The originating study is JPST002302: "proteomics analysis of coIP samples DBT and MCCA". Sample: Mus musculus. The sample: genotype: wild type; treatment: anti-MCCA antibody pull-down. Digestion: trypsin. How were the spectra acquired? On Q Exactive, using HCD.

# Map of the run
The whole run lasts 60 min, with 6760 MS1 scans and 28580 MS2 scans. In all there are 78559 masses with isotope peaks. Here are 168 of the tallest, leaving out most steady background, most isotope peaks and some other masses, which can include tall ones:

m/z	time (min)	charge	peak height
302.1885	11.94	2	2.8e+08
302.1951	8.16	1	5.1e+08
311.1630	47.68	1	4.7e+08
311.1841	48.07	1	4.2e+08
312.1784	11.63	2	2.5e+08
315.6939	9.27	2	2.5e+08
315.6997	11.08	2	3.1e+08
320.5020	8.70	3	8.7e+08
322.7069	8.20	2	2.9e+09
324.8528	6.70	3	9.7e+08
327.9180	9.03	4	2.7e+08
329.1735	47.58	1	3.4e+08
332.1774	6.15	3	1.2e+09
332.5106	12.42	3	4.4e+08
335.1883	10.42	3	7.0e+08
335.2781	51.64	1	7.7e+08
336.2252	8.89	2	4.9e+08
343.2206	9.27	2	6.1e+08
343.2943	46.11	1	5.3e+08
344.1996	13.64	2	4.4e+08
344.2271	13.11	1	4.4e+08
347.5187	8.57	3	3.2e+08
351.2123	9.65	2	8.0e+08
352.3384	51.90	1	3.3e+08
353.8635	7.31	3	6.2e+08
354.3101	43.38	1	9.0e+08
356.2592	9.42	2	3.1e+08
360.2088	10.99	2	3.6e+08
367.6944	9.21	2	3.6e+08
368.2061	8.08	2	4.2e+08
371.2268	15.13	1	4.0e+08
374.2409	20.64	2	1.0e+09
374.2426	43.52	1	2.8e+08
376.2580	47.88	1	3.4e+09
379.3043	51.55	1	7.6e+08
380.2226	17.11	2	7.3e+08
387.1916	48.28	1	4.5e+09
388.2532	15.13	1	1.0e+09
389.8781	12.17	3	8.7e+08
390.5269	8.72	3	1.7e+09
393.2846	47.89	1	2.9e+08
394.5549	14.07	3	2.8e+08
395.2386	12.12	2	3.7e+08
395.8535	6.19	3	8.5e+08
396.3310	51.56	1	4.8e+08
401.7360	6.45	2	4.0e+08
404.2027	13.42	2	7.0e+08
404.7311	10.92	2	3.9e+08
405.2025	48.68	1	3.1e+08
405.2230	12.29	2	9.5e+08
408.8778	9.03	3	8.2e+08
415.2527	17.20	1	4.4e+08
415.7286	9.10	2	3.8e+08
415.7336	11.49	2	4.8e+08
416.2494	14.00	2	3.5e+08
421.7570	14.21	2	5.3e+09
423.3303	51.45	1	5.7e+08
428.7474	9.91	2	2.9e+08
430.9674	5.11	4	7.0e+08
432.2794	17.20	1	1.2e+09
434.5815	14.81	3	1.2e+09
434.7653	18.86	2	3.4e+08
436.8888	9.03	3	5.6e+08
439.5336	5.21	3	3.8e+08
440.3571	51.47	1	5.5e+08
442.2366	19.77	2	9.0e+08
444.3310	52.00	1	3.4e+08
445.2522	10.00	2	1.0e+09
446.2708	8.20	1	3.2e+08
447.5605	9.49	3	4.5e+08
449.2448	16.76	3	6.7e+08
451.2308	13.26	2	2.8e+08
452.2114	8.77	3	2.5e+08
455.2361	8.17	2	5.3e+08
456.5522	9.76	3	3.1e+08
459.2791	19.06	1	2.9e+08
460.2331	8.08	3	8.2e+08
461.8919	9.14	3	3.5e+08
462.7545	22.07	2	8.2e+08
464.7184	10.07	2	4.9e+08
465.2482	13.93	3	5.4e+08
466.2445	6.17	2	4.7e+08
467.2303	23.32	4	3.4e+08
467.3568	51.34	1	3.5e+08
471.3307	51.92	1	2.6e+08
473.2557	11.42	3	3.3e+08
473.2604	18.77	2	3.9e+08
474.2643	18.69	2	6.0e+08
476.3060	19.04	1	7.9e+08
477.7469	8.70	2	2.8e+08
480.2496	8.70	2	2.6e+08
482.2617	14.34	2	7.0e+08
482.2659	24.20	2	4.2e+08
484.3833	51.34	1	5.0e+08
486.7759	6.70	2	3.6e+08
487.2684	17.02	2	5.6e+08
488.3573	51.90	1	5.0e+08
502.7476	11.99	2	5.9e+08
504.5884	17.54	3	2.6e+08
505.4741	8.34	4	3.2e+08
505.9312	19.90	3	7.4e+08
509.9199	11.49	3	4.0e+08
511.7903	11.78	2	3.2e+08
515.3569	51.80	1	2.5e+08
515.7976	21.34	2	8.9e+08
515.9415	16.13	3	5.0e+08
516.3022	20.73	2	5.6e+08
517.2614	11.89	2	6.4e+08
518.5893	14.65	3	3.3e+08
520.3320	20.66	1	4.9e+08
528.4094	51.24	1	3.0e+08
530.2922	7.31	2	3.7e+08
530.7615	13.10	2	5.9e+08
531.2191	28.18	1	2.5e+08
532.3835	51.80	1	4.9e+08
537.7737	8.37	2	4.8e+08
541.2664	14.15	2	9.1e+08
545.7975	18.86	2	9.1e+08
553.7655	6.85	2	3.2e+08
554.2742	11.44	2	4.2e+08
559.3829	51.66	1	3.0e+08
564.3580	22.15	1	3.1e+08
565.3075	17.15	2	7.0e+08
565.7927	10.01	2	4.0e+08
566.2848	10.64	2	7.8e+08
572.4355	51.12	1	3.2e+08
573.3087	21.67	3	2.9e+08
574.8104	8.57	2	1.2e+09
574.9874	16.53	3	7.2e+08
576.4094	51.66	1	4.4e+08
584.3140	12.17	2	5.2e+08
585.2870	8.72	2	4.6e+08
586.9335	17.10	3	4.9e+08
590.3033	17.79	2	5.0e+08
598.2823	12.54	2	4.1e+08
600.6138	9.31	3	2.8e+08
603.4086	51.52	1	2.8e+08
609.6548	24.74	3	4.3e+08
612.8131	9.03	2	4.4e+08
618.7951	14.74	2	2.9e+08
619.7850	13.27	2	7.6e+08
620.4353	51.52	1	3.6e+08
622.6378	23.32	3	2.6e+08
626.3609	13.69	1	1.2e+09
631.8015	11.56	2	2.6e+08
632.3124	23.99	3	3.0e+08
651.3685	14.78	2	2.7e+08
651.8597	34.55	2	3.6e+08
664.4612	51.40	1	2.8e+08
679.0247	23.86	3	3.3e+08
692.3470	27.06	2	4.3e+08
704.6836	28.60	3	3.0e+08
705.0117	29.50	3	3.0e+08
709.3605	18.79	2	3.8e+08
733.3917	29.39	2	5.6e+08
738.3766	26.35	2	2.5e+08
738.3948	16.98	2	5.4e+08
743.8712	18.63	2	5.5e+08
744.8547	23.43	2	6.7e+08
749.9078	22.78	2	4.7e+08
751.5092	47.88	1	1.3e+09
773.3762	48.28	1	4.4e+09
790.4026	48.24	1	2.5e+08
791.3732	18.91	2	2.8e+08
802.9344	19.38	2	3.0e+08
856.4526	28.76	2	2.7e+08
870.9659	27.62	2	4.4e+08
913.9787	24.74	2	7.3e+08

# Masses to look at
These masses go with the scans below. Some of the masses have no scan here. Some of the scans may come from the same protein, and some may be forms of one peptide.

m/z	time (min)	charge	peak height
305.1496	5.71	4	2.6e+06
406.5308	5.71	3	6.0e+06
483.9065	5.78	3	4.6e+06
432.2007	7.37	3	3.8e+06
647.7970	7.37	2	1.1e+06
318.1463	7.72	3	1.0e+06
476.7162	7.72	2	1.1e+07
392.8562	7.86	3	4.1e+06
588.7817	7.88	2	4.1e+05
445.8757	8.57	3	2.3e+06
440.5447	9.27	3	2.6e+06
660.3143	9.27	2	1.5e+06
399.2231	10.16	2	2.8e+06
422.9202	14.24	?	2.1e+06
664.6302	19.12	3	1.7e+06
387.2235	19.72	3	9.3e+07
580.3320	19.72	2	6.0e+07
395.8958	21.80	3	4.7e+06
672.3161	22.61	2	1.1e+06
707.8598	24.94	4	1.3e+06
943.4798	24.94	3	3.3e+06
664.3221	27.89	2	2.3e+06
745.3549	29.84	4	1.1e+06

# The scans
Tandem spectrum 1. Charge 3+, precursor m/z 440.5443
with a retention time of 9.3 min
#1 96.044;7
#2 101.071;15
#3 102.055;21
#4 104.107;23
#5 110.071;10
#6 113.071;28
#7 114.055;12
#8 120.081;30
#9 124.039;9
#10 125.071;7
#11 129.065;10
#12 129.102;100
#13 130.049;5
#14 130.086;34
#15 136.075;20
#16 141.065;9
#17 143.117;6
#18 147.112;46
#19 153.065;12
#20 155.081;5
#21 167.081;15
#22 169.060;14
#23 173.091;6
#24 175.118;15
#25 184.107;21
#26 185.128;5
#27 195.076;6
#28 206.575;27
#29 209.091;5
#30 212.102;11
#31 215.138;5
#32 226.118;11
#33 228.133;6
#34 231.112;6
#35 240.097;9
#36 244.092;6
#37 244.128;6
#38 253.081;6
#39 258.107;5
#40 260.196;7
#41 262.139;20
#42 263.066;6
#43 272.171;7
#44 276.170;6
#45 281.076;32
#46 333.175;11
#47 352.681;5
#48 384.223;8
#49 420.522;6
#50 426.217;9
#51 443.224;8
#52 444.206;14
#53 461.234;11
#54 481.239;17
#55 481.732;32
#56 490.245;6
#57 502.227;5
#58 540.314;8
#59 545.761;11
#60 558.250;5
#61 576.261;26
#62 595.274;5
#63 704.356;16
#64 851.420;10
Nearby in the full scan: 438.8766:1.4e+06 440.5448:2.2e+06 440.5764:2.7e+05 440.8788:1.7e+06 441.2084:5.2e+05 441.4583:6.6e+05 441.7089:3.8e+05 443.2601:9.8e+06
Ranked matches:
  [+26.0157]-NAEQFKDQADK (85%)
Fragment annotation:
101.071  imm. Q
102.055  imm. E
113.071  a1+
120.081  imm. F
129.102  y1-H2O+
130.086  y1-NH3+
141.065  b1+
147.112  y1+
184.107  a2+
195.076  b2-NH3+
212.102  b2+
240.097  int EQ-H2O
244.092  int DQ
244.128  y2-H2O+
258.107  int EQ
262.139  y2+
276.170  int FK
333.175  y3+
352.681  y6++
426.217  y7++
443.224  y4-H2O+
444.206  y4-NH3+
461.234  y4+
481.239  y8-H2O++
481.732  y8-NH3++
490.245  y8++
545.761  y9-H2O++
558.250  y5-H2O+
576.261  y5+
704.356  y6+
851.420  y7+

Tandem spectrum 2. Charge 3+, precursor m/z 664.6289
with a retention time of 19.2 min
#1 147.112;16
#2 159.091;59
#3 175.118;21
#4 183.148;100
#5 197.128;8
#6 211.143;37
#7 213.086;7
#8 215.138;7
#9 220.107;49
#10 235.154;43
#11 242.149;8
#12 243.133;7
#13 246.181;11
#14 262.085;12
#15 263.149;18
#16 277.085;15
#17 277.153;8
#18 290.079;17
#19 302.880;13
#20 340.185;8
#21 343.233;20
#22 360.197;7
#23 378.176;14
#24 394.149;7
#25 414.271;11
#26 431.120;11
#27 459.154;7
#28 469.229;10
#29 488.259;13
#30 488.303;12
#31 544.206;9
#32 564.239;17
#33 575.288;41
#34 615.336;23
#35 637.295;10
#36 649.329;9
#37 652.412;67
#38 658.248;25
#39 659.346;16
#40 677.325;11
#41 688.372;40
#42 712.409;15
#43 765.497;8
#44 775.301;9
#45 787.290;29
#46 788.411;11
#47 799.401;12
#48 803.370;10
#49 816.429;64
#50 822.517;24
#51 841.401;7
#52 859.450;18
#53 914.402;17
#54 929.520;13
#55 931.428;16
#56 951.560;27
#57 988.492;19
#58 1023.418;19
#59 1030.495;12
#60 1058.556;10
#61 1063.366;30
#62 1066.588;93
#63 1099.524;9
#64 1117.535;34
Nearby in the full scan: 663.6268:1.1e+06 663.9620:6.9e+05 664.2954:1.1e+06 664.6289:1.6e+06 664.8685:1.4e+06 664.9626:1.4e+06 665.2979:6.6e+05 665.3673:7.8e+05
Ranked matches:
  C[+57.0215]EVGTNNWVQC[+57.0215]NDAPVK at M+1 (99%)
Fragment annotation:
147.112  y1+
159.091  imm. W
246.181  y2+
262.085  a2+
290.079  b2+
343.233  y3+
414.271  y4+
775.301  b7+
803.370  y7+
914.402  y8-NH3+
931.428  y8+
1030.495  y9+

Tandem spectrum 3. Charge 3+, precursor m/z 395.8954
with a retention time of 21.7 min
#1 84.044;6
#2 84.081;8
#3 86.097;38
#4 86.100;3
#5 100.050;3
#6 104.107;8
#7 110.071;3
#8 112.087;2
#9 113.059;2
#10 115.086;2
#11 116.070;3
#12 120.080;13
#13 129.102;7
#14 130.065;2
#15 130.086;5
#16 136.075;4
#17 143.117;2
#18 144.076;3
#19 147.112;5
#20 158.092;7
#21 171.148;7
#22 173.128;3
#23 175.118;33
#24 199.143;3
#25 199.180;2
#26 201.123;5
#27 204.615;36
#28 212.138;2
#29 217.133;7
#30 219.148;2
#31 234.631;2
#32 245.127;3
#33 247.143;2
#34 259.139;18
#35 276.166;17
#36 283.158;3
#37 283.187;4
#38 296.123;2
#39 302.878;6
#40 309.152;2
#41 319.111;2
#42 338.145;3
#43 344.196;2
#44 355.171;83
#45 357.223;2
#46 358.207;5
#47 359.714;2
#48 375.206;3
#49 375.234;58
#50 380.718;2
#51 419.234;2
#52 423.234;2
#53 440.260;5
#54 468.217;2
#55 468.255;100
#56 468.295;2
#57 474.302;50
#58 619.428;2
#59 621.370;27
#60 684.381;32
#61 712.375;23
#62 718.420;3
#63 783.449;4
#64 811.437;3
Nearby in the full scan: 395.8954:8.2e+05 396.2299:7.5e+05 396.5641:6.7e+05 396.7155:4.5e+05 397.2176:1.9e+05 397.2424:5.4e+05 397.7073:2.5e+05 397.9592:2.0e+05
Ranked matches:
  [+26.0157]-RGDLPFVVTR (80%)
Fragment annotation:
86.097  imm. L/I
112.087  imm. R-NH3
120.080  imm. F
158.092  y1-NH3+
171.148  int VV-CO
173.128  int VT-CO
175.118  y1+
199.143  int VV
201.123  int VT
217.133  int PF-CO
219.148  int FV-CO
234.631  b4++
245.127  int PF
247.143  int FV
259.139  y2-NH3+
276.166  y2+
283.158  b5++
338.145  b3-NH3+
344.196  int PFV
355.171  b3+
357.223  y3-H2O+
358.207  y3-NH3+
359.714  y6++
375.234  y3+
440.260  a4+
468.255  b4+
474.302  y4+
621.370  y5+
684.381  a6+
712.375  b6+
718.420  y6+
783.449  a7+
811.437  b7+

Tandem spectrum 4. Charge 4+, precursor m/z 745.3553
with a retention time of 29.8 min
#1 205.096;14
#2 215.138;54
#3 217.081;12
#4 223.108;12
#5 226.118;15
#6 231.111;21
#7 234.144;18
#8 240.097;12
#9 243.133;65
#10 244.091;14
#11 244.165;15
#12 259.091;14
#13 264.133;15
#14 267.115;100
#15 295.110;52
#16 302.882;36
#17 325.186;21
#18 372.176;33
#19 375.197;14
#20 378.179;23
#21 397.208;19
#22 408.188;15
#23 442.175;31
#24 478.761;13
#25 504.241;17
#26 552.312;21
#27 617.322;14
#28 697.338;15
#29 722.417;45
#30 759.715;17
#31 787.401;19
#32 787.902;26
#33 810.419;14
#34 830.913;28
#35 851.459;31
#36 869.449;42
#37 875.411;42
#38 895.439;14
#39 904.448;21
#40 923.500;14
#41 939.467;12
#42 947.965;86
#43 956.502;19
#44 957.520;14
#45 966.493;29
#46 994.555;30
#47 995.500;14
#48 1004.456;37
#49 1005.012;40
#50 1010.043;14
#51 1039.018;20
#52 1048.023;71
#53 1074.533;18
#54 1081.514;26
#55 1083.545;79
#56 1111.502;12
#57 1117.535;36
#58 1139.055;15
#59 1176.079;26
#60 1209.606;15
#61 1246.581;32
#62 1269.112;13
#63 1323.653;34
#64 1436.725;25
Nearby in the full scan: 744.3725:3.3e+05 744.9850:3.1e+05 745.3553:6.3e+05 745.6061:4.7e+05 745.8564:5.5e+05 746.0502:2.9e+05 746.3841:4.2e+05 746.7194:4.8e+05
Ranked matches:
  M[+15.9949]FFGEGQASLSFSHLNKDDEGLYTLR (99%)
Fragment annotation:
205.096  int FG
215.138  int TL
231.111  b2-CH4SO+
244.091  int GEG
267.115  a2+
295.110  b2+
378.179  b3-CH4SO+
442.175  b3+
552.312  y4+
722.417  y6+
787.401  y13++
787.902  y13++ M+1
830.913  y14++
851.459  y7+
895.439  y24+++
904.448  y15++
947.965  y16++
966.493  y8+
995.500  y17-H2O++
1039.018  y18-H2O++
1048.023  y18++
1074.533  y19-H2O++
1081.514  y9+
1083.545  y19++
1139.055  y20-NH3++
1176.079  y21++
1209.606  y10+
1269.112  y23++
1323.653  y11+
1436.725  y12+

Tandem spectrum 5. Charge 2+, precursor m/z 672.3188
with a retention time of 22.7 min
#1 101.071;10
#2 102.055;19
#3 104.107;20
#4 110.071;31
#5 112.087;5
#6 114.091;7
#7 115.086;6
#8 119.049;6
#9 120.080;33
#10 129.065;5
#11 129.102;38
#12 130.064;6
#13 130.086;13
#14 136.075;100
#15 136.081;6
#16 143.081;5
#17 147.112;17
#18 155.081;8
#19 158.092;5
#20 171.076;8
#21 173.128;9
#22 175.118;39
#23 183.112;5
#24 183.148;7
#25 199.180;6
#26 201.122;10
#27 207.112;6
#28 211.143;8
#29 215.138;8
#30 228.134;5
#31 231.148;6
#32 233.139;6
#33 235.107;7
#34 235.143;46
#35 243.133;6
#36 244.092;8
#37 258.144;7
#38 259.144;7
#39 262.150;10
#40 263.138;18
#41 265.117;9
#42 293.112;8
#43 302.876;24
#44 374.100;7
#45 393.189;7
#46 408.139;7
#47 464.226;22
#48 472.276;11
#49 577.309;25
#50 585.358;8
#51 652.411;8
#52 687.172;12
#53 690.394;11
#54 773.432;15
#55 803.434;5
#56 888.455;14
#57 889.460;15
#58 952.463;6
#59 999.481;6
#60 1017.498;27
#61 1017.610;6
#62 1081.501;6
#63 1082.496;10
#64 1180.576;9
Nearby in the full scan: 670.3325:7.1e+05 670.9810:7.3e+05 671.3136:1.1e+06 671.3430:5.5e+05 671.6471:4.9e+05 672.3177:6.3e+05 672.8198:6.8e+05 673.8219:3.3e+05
Ranked matches:
  VYEDM[+15.9949]ILAMSR (99%)
Fragment annotation:
102.055  imm. E
112.087  imm. R-NH3
136.075  imm. Y
158.092  y1-NH3+
175.118  y1+
235.143  a2+
262.150  y2+
263.138  b2+
393.189  y3+
408.139  int YED
464.226  y4+
577.309  y5+
690.394  y6+
773.432  y7-CH4SO+
888.455  y8-CH4SO+
889.460  y8-CH4SO+ M+1
952.463  y8+
1017.498  y9-CH4SO+
1081.501  y9+
1082.496  b9+

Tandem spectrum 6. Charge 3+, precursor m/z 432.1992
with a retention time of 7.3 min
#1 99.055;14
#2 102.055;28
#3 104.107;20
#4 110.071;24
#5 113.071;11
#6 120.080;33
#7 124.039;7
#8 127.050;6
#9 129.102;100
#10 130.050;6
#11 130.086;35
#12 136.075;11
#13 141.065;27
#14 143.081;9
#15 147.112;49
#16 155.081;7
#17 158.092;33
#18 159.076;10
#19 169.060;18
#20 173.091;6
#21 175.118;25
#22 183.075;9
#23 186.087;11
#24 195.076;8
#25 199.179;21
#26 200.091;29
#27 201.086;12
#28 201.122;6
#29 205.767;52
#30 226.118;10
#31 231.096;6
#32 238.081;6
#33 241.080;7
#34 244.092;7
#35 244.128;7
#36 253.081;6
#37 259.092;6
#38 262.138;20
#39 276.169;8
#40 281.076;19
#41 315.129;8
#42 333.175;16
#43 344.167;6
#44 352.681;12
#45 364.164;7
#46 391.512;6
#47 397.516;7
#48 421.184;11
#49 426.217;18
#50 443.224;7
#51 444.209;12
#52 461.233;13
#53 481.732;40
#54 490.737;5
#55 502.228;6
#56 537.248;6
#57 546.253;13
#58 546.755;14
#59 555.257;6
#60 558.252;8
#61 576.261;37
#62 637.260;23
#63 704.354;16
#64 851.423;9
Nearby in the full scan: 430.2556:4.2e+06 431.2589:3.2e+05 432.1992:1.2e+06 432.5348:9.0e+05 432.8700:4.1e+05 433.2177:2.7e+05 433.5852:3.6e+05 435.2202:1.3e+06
Compared with scan 1, this peptide measures about 25.04 Da lighter. Recurring here: that scan's y2+, y3+, y4+, y5+, y6+, y6++, y7+ and y7++.
Ranked matches:
  NAEQ[+0.9840]FKDQADK (99%)
Fragment annotation:
102.055  imm. E
120.080  imm. F
129.102  y1-H2O+
130.086  y1-NH3+
147.112  y1+
158.092  a2+
169.060  b2-NH3+
173.091  int AE-CO
183.075  int AE-H2O
186.087  b2+
201.086  int AE
231.096  int EQ[+0.9840]-CO
241.080  int EQ[+0.9840]-H2O
244.092  int DQ
244.128  y2-H2O+
259.092  int EQ[+0.9840]
262.138  y2+
276.169  int FK
315.129  b3+
333.175  y3+
344.167  y6-NH3++
352.681  y6++
426.217  y7++
443.224  y4-H2O+
444.209  y4-NH3+
461.233  y4+
481.732  y8-H2O++
490.737  y8++
546.253  y9-H2O++
546.755  y9-H2O++ M+1
555.257  y9++
558.252  y5-H2O+
576.261  y5+
704.354  y6+
851.423  y7+

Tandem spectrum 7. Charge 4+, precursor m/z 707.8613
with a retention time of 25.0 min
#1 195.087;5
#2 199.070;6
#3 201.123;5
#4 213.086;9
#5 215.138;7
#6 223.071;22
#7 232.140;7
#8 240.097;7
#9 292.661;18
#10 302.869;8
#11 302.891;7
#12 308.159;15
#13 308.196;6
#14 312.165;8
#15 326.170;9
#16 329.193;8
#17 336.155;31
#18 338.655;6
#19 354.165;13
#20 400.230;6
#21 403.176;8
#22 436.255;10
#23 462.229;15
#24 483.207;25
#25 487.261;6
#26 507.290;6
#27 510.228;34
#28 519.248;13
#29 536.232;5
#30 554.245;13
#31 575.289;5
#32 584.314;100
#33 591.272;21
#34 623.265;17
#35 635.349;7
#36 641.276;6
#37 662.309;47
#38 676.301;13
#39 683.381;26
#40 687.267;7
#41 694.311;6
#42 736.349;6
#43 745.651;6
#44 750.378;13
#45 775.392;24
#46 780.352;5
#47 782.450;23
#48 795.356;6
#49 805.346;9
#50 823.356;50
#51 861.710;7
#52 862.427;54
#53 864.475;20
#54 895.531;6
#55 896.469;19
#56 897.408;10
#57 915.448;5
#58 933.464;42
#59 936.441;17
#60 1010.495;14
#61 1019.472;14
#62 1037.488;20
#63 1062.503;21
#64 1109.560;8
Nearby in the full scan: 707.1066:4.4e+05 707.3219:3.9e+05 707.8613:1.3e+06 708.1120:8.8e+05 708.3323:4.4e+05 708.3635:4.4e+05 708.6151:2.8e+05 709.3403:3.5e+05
Ranked matches:
  HGLSDPSEITPPIQAQDM[+15.9949]IVVPSAPGR (99%)
Fragment annotation:
195.087  b2+
201.123  int LS
213.086  int DP
215.138  int IT
232.140  y2+
292.661  y6++
308.196  int PPI
312.165  y3-NH3+
329.193  y3+
338.655  b7-H2O++
400.230  y4+
403.176  b8-H2O++
436.255  int PPIQ
487.261  y5+
507.290  int PPIQA
510.228  b5+
519.248  b10++
584.314  y6+
635.349  int PPIQAQ
676.301  b7-H2O+
683.381  y7+
694.311  b7+
782.450  y8+
795.356  a8+
805.346  b8-H2O+
823.356  b8+
864.475  y17-CH4SO++
895.531  y9+
896.469  y17++
936.441  b9+
1019.472  b10-H2O+
1037.488  b10+

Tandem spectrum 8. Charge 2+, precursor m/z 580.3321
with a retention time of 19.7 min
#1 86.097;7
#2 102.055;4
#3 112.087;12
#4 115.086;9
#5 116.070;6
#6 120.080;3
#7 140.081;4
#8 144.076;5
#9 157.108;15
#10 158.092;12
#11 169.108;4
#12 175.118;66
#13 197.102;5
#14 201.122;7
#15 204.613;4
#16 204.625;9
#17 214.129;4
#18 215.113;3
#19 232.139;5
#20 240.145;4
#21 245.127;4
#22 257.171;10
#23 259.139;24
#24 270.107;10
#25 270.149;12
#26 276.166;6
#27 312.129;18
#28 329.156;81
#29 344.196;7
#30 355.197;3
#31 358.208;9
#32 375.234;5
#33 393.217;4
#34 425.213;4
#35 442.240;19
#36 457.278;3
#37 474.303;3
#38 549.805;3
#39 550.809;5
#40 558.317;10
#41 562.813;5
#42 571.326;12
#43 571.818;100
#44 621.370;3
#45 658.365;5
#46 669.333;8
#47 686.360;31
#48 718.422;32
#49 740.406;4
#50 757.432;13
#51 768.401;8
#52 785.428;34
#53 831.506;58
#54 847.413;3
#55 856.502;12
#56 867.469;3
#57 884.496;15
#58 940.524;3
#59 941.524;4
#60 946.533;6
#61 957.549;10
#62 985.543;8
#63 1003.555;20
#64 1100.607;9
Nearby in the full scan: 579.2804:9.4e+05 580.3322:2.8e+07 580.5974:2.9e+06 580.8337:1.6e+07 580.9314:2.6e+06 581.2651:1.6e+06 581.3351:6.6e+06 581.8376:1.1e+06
Ranked matches:
  RGDLPFVVTR (99%)
Fragment annotation:
86.097  imm. L/I
112.087  imm. R-NH3
120.080  imm. F
157.108  y1-H2O+
158.092  y1-NH3+
175.118  y1+
197.102  b2-NH3+
201.122  int VT
214.129  b2+
245.127  int PF
259.139  y2-NH3+
270.149  b5++
276.166  y2+
312.129  b3-NH3+
329.156  b3+
344.196  int PFV
358.208  y3-NH3+
375.234  y3+
393.217  b7++
425.213  b4-NH3+
442.240  b4+
457.278  y4-NH3+
474.303  y4+
571.326  precursor-H2O++
571.818  precursor-NH3++
621.370  y5+
658.365  a6+
669.333  b6-NH3+
686.360  b6+
718.422  y6+
757.432  a7+
768.401  b7-NH3+
785.428  b7+
831.506  y7+
856.502  a8+
867.469  b8-NH3+
884.496  b8+
946.533  y8+
957.549  a9+
985.543  b9+
1003.555  y9+

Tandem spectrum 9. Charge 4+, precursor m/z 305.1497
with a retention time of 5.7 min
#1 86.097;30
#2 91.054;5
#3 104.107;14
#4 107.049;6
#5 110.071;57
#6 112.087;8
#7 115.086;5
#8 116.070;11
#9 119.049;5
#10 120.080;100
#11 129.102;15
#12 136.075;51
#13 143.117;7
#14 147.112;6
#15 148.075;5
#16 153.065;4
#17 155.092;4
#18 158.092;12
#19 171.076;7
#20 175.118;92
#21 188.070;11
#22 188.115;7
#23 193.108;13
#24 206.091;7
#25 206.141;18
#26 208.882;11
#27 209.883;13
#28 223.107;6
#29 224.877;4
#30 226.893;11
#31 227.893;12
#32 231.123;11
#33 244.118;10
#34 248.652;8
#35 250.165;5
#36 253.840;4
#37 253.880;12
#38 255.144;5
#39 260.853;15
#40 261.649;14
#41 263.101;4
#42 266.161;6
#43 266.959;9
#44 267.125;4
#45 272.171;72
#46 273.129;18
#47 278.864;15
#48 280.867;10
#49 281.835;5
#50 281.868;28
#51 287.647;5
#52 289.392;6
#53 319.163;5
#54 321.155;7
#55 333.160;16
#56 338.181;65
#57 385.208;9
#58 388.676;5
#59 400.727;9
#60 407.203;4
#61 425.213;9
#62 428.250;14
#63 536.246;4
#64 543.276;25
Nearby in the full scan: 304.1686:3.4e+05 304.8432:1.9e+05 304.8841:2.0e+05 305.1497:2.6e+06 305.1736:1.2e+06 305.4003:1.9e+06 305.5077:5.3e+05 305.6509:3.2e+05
Ranked matches:
  HKHFDQSYR (99%)
Fragment annotation:
110.071  imm. H
112.087  imm. R-NH3
120.080  imm. F
136.075  imm. Y
158.092  y1-NH3+
175.118  y1+
193.108  b3-H2O++
263.101  int FD
266.161  b2+
321.155  y2-NH3+
333.160  b5++
338.181  y2+
385.208  b3-H2O+
388.676  b6-NH3++
407.203  y3-H2O+
425.213  y3+
536.246  y4-NH3+

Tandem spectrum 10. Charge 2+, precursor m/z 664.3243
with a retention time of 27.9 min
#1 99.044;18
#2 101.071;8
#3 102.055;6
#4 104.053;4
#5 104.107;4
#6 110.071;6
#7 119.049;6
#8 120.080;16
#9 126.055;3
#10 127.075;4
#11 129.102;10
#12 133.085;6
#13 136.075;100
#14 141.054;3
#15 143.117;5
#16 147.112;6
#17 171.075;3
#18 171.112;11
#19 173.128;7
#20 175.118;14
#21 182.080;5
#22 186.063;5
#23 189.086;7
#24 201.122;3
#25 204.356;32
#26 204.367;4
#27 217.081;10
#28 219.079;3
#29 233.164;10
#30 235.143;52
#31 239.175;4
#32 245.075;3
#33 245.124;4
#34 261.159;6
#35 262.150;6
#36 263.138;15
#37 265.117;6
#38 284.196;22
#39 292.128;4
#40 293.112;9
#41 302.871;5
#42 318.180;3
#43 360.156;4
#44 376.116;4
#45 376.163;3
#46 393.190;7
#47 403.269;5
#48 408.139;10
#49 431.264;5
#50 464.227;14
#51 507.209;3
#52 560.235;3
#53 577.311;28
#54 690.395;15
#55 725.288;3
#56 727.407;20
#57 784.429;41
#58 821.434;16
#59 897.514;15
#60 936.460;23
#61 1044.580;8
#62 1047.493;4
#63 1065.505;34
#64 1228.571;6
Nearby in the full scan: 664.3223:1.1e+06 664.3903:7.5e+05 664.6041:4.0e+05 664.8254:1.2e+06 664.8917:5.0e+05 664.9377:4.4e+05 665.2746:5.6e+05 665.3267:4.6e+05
Against scan 5, this peptide measures about 15.99 Da lighter. Shared peaks include that scan's b2+, y1+, y2+, y3+, y4+, y5+ and y6+. Moved by the same mass: scan 5's y8+ to 936.460, y9+ to 1065.505.
Ranked matches:
  VYEDMILAMSR (99%)
Fragment annotation:
102.055  imm. E
104.053  imm. M
136.075  imm. Y
175.118  y1+
217.081  int ED-CO
219.079  int MS
235.143  a2+
245.075  int ED
262.150  y2+
263.138  b2+
265.117  int YE-CO
293.112  int YE
360.156  int DMI
376.116  int EDM
376.163  y3-NH3+
393.190  y3+
408.139  int YED
464.227  y4+
507.209  b4+
577.311  y5+
690.395  y6+
821.434  y7+
936.460  y8+
1047.493  y9-H2O+
1065.505  y9+
1228.571  y10+

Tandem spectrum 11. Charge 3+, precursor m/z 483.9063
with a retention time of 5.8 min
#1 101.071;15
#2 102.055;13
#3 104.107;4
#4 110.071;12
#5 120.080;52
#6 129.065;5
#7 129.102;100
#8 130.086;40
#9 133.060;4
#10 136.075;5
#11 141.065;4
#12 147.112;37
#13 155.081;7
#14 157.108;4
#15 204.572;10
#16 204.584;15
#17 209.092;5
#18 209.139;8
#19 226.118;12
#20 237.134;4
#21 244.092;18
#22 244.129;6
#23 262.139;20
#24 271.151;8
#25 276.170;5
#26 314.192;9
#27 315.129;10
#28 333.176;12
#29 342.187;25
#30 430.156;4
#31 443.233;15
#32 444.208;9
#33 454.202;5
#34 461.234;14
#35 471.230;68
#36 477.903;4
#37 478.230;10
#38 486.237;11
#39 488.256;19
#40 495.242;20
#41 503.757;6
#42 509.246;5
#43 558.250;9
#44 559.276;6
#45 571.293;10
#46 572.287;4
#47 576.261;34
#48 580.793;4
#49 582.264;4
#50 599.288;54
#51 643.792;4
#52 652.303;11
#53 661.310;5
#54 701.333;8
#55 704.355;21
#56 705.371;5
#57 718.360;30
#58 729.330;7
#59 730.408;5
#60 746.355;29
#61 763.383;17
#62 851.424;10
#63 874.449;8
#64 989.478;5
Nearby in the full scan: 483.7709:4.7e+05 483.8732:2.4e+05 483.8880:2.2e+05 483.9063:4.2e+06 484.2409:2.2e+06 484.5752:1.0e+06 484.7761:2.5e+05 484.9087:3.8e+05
Compared with scan 1, this peptide measures about 130.09 Da heavier. The peaks in common include that scan's y1+, y2+, y3+, y4+, y5+, y6+ and y7+. Shifted by that mass: that scan's b1+ to 271.151 (b2+ here), b2+ to 342.187 (b3+ here).
Ranked matches:
  RNAEQFKDQADK (99%)
Fragment annotation:
101.071  imm. Q
102.055  imm. E
120.080  imm. F
129.102  y1-H2O+
130.086  y1-NH3+
147.112  y1+
244.092  int DQ
244.129  y2-H2O+
262.139  y2+
271.151  b2+
276.170  int FK
314.192  a3+
315.129  int NAE
333.176  y3+
342.187  b3+
430.156  int DQAD
443.233  a4+
444.208  y4-NH3+
454.202  b4-NH3+
461.234  y4+
471.230  b4+
477.903  precursor-H2O+++
478.230  precursor-NH3+++
486.237  b8-H2O++
495.242  b8++
558.250  y5-H2O+
559.276  b9++
571.293  a5+
576.261  y5+
582.264  b5-NH3+
599.288  b5+
643.792  b11-NH3++
652.303  b11++
704.355  y6+
718.360  a6+
729.330  b6-NH3+
746.355  b6+
851.424  y7+
874.449  b7+
989.478  b8+

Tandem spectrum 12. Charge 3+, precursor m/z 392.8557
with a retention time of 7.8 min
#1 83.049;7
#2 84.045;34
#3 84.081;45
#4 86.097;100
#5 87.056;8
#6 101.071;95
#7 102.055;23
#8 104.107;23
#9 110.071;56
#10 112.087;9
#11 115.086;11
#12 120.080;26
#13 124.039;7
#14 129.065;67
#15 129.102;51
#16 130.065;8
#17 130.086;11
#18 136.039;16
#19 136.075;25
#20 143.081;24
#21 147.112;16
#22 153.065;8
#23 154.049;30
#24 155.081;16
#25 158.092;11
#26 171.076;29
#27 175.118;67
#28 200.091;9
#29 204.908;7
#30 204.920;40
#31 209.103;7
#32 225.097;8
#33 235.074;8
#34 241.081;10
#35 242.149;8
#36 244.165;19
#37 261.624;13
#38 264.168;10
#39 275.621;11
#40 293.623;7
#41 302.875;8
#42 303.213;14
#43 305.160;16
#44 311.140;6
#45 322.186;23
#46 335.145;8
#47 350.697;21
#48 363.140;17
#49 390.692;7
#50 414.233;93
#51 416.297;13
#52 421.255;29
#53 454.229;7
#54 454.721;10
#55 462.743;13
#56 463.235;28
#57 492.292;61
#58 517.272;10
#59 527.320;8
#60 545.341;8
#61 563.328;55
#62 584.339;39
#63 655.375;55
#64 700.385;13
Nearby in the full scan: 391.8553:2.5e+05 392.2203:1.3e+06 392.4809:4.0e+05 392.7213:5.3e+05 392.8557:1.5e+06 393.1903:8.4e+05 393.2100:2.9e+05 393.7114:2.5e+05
Ranked matches:
  SM[+15.9949]QNHAAVFR (99%)
Fragment annotation:
84.045  imm. Q-NH3
87.056  imm. N
101.071  imm. Q
110.071  imm. H
112.087  imm. R-NH3
120.080  imm. F
158.092  y1-NH3+
171.076  b2-CH4SO+
175.118  y1+
235.074  b2+
242.149  int AAV
305.160  y2-NH3+
322.186  y2+
350.697  y6++
421.255  y3+
463.235  y8-NH3++
492.292  y4+
563.328  y5+
700.385  y6+

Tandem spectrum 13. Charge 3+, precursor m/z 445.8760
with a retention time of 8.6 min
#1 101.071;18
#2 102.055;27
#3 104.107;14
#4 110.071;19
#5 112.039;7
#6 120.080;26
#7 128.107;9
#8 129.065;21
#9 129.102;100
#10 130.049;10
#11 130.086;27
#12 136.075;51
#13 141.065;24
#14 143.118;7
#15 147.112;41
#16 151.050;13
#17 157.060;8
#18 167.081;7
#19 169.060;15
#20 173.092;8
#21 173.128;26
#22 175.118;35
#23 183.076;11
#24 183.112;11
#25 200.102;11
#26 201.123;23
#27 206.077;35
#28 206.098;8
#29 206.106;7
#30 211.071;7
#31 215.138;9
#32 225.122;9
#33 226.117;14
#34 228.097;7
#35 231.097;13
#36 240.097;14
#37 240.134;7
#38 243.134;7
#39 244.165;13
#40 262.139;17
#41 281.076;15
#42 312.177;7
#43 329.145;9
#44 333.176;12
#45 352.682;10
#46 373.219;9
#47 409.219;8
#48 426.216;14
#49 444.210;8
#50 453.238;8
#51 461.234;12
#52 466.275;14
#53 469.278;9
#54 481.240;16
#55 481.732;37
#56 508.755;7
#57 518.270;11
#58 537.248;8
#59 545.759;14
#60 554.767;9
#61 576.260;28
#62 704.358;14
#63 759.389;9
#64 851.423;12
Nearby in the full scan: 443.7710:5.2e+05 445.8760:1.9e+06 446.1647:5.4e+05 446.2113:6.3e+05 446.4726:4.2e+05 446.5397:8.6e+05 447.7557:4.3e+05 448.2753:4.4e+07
Relative to scan 1, this peptide measures about 16.00 Da heavier. Recurring here: scan 1's y2+, y3+, y4+, y5+, y6+, y6++, y7+ and y7++. Shifted by that mass: scan 1's b1+ to 157.060, b2+ to 228.097.
Ranked matches:
  [+42.0106]-NAEQFKDQADK (85%)
Fragment annotation:
101.071  imm. Q
102.055  imm. E
120.080  imm. F
129.065  a1+
129.102  y1-H2O+
130.086  y1-NH3+
147.112  y1+
157.060  b1+
200.102  a2+
211.071  b2-NH3+
228.097  b2+
262.139  y2+
329.145  a3+
333.176  y3+
352.682  y6++
426.216  y7++
444.210  y4-NH3+
461.234  y4+
481.240  y8-H2O++
481.732  y8-NH3++
545.759  y9-H2O++
554.767  y9++
576.260  y5+
704.358  y6+
851.423  y7+

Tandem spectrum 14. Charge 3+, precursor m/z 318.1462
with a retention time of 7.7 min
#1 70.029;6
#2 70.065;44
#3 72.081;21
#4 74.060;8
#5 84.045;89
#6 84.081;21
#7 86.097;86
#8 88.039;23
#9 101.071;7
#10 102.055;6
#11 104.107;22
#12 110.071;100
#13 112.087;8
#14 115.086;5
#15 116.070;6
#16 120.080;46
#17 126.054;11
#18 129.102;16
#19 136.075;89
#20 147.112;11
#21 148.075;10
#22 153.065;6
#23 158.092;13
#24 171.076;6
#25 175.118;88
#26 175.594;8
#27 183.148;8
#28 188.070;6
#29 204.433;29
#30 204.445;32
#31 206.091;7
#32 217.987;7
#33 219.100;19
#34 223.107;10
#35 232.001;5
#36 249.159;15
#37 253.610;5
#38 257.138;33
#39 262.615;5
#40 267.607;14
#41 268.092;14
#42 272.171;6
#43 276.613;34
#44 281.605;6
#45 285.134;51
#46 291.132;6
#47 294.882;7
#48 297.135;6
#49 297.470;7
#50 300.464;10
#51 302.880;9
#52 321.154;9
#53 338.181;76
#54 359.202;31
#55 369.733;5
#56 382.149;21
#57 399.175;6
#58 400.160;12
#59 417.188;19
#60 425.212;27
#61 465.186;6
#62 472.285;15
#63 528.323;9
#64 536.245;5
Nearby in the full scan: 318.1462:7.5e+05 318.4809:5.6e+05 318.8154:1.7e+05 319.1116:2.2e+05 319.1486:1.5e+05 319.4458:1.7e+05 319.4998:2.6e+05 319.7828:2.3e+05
Relative to scan 9, this peptide measures about 265.15 Da lighter. Shared peaks include that scan's y1+, y2+ and y3+.
Ranked matches:
  HFDQSYR (98%)
Fragment annotation:
84.045  imm. Q-NH3
88.039  imm. D
101.071  imm. Q
110.071  imm. H
112.087  imm. R-NH3
120.080  imm. F
136.075  imm. Y
158.092  y1-NH3+
175.118  y1+
257.138  a2+
285.134  b2+
321.154  y2-NH3+
338.181  y2+
382.149  b3-H2O+
400.160  b3+
425.212  y3+
536.245  y4-NH3+

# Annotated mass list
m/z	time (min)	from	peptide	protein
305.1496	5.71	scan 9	HKHFDQSYR	Myom2
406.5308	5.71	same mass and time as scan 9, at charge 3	HKHFDQSYR	Myom2
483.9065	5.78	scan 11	RNAEQFKDQADK	Myh9
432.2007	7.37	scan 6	NAEQ[+0.9840]FKDQADK	Myh9
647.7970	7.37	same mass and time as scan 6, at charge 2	NAEQ[+0.9840]FKDQADK	Myh9
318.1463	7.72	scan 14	HFDQSYR	Myom2
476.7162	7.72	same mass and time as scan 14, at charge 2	HFDQSYR	Myom2
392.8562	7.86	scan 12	SM[+15.9949]QNHAAVFR	Sdha
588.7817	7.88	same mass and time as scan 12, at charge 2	SM[+15.9949]QNHAAVFR	Sdha
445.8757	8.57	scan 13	[+42.0106]-NAEQFKDQADK	Myh9
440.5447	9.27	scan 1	[+26.0157]-NAEQFKDQADK	Myh9
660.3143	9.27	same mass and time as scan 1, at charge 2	[+26.0157]-NAEQFKDQADK	Myh9
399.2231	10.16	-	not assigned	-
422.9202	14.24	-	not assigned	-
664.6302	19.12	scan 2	C[+57.0215]EVGTNNWVQC[+57.0215]NDAPVK at M+1	Myom2
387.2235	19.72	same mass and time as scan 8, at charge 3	RGDLPFVVTR	Myh9
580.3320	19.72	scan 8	RGDLPFVVTR	Myh9
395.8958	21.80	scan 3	[+26.0157]-RGDLPFVVTR (uncertain)	Myh9, if the peptide is right
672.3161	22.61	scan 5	VYEDM[+15.9949]ILAMSR	Myom2
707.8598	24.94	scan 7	HGLSDPSEITPPIQAQDM[+15.9949]IVVPSAPGR	Myom2
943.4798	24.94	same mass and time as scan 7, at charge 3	HGLSDPSEITPPIQAQDM[+15.9949]IVVPSAPGR	Myom2
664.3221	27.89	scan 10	VYEDMILAMSR	Myom2
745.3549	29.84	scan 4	M[+15.9949]FFGEGQASLSFSHLNKDDEGLYTLR	Myom2

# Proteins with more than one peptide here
- Scans 1, 6, 8, 11 and 13: 3 peptides of Myosin-9 (Myh9, Q8VDD5). These scans cover residues 1856-1867 and 1923-1932 of its 1960 residues. Scan 3 may belong here too.
- Scans 2, 4, 5, 7, 9, 10 and 14: 6 peptides of Myomesin 2 (Myom2, Q14BI5). These scans cover residues 13-21, 331-356, 422-438, 591-617 and 1219-1229 of its 1463 residues.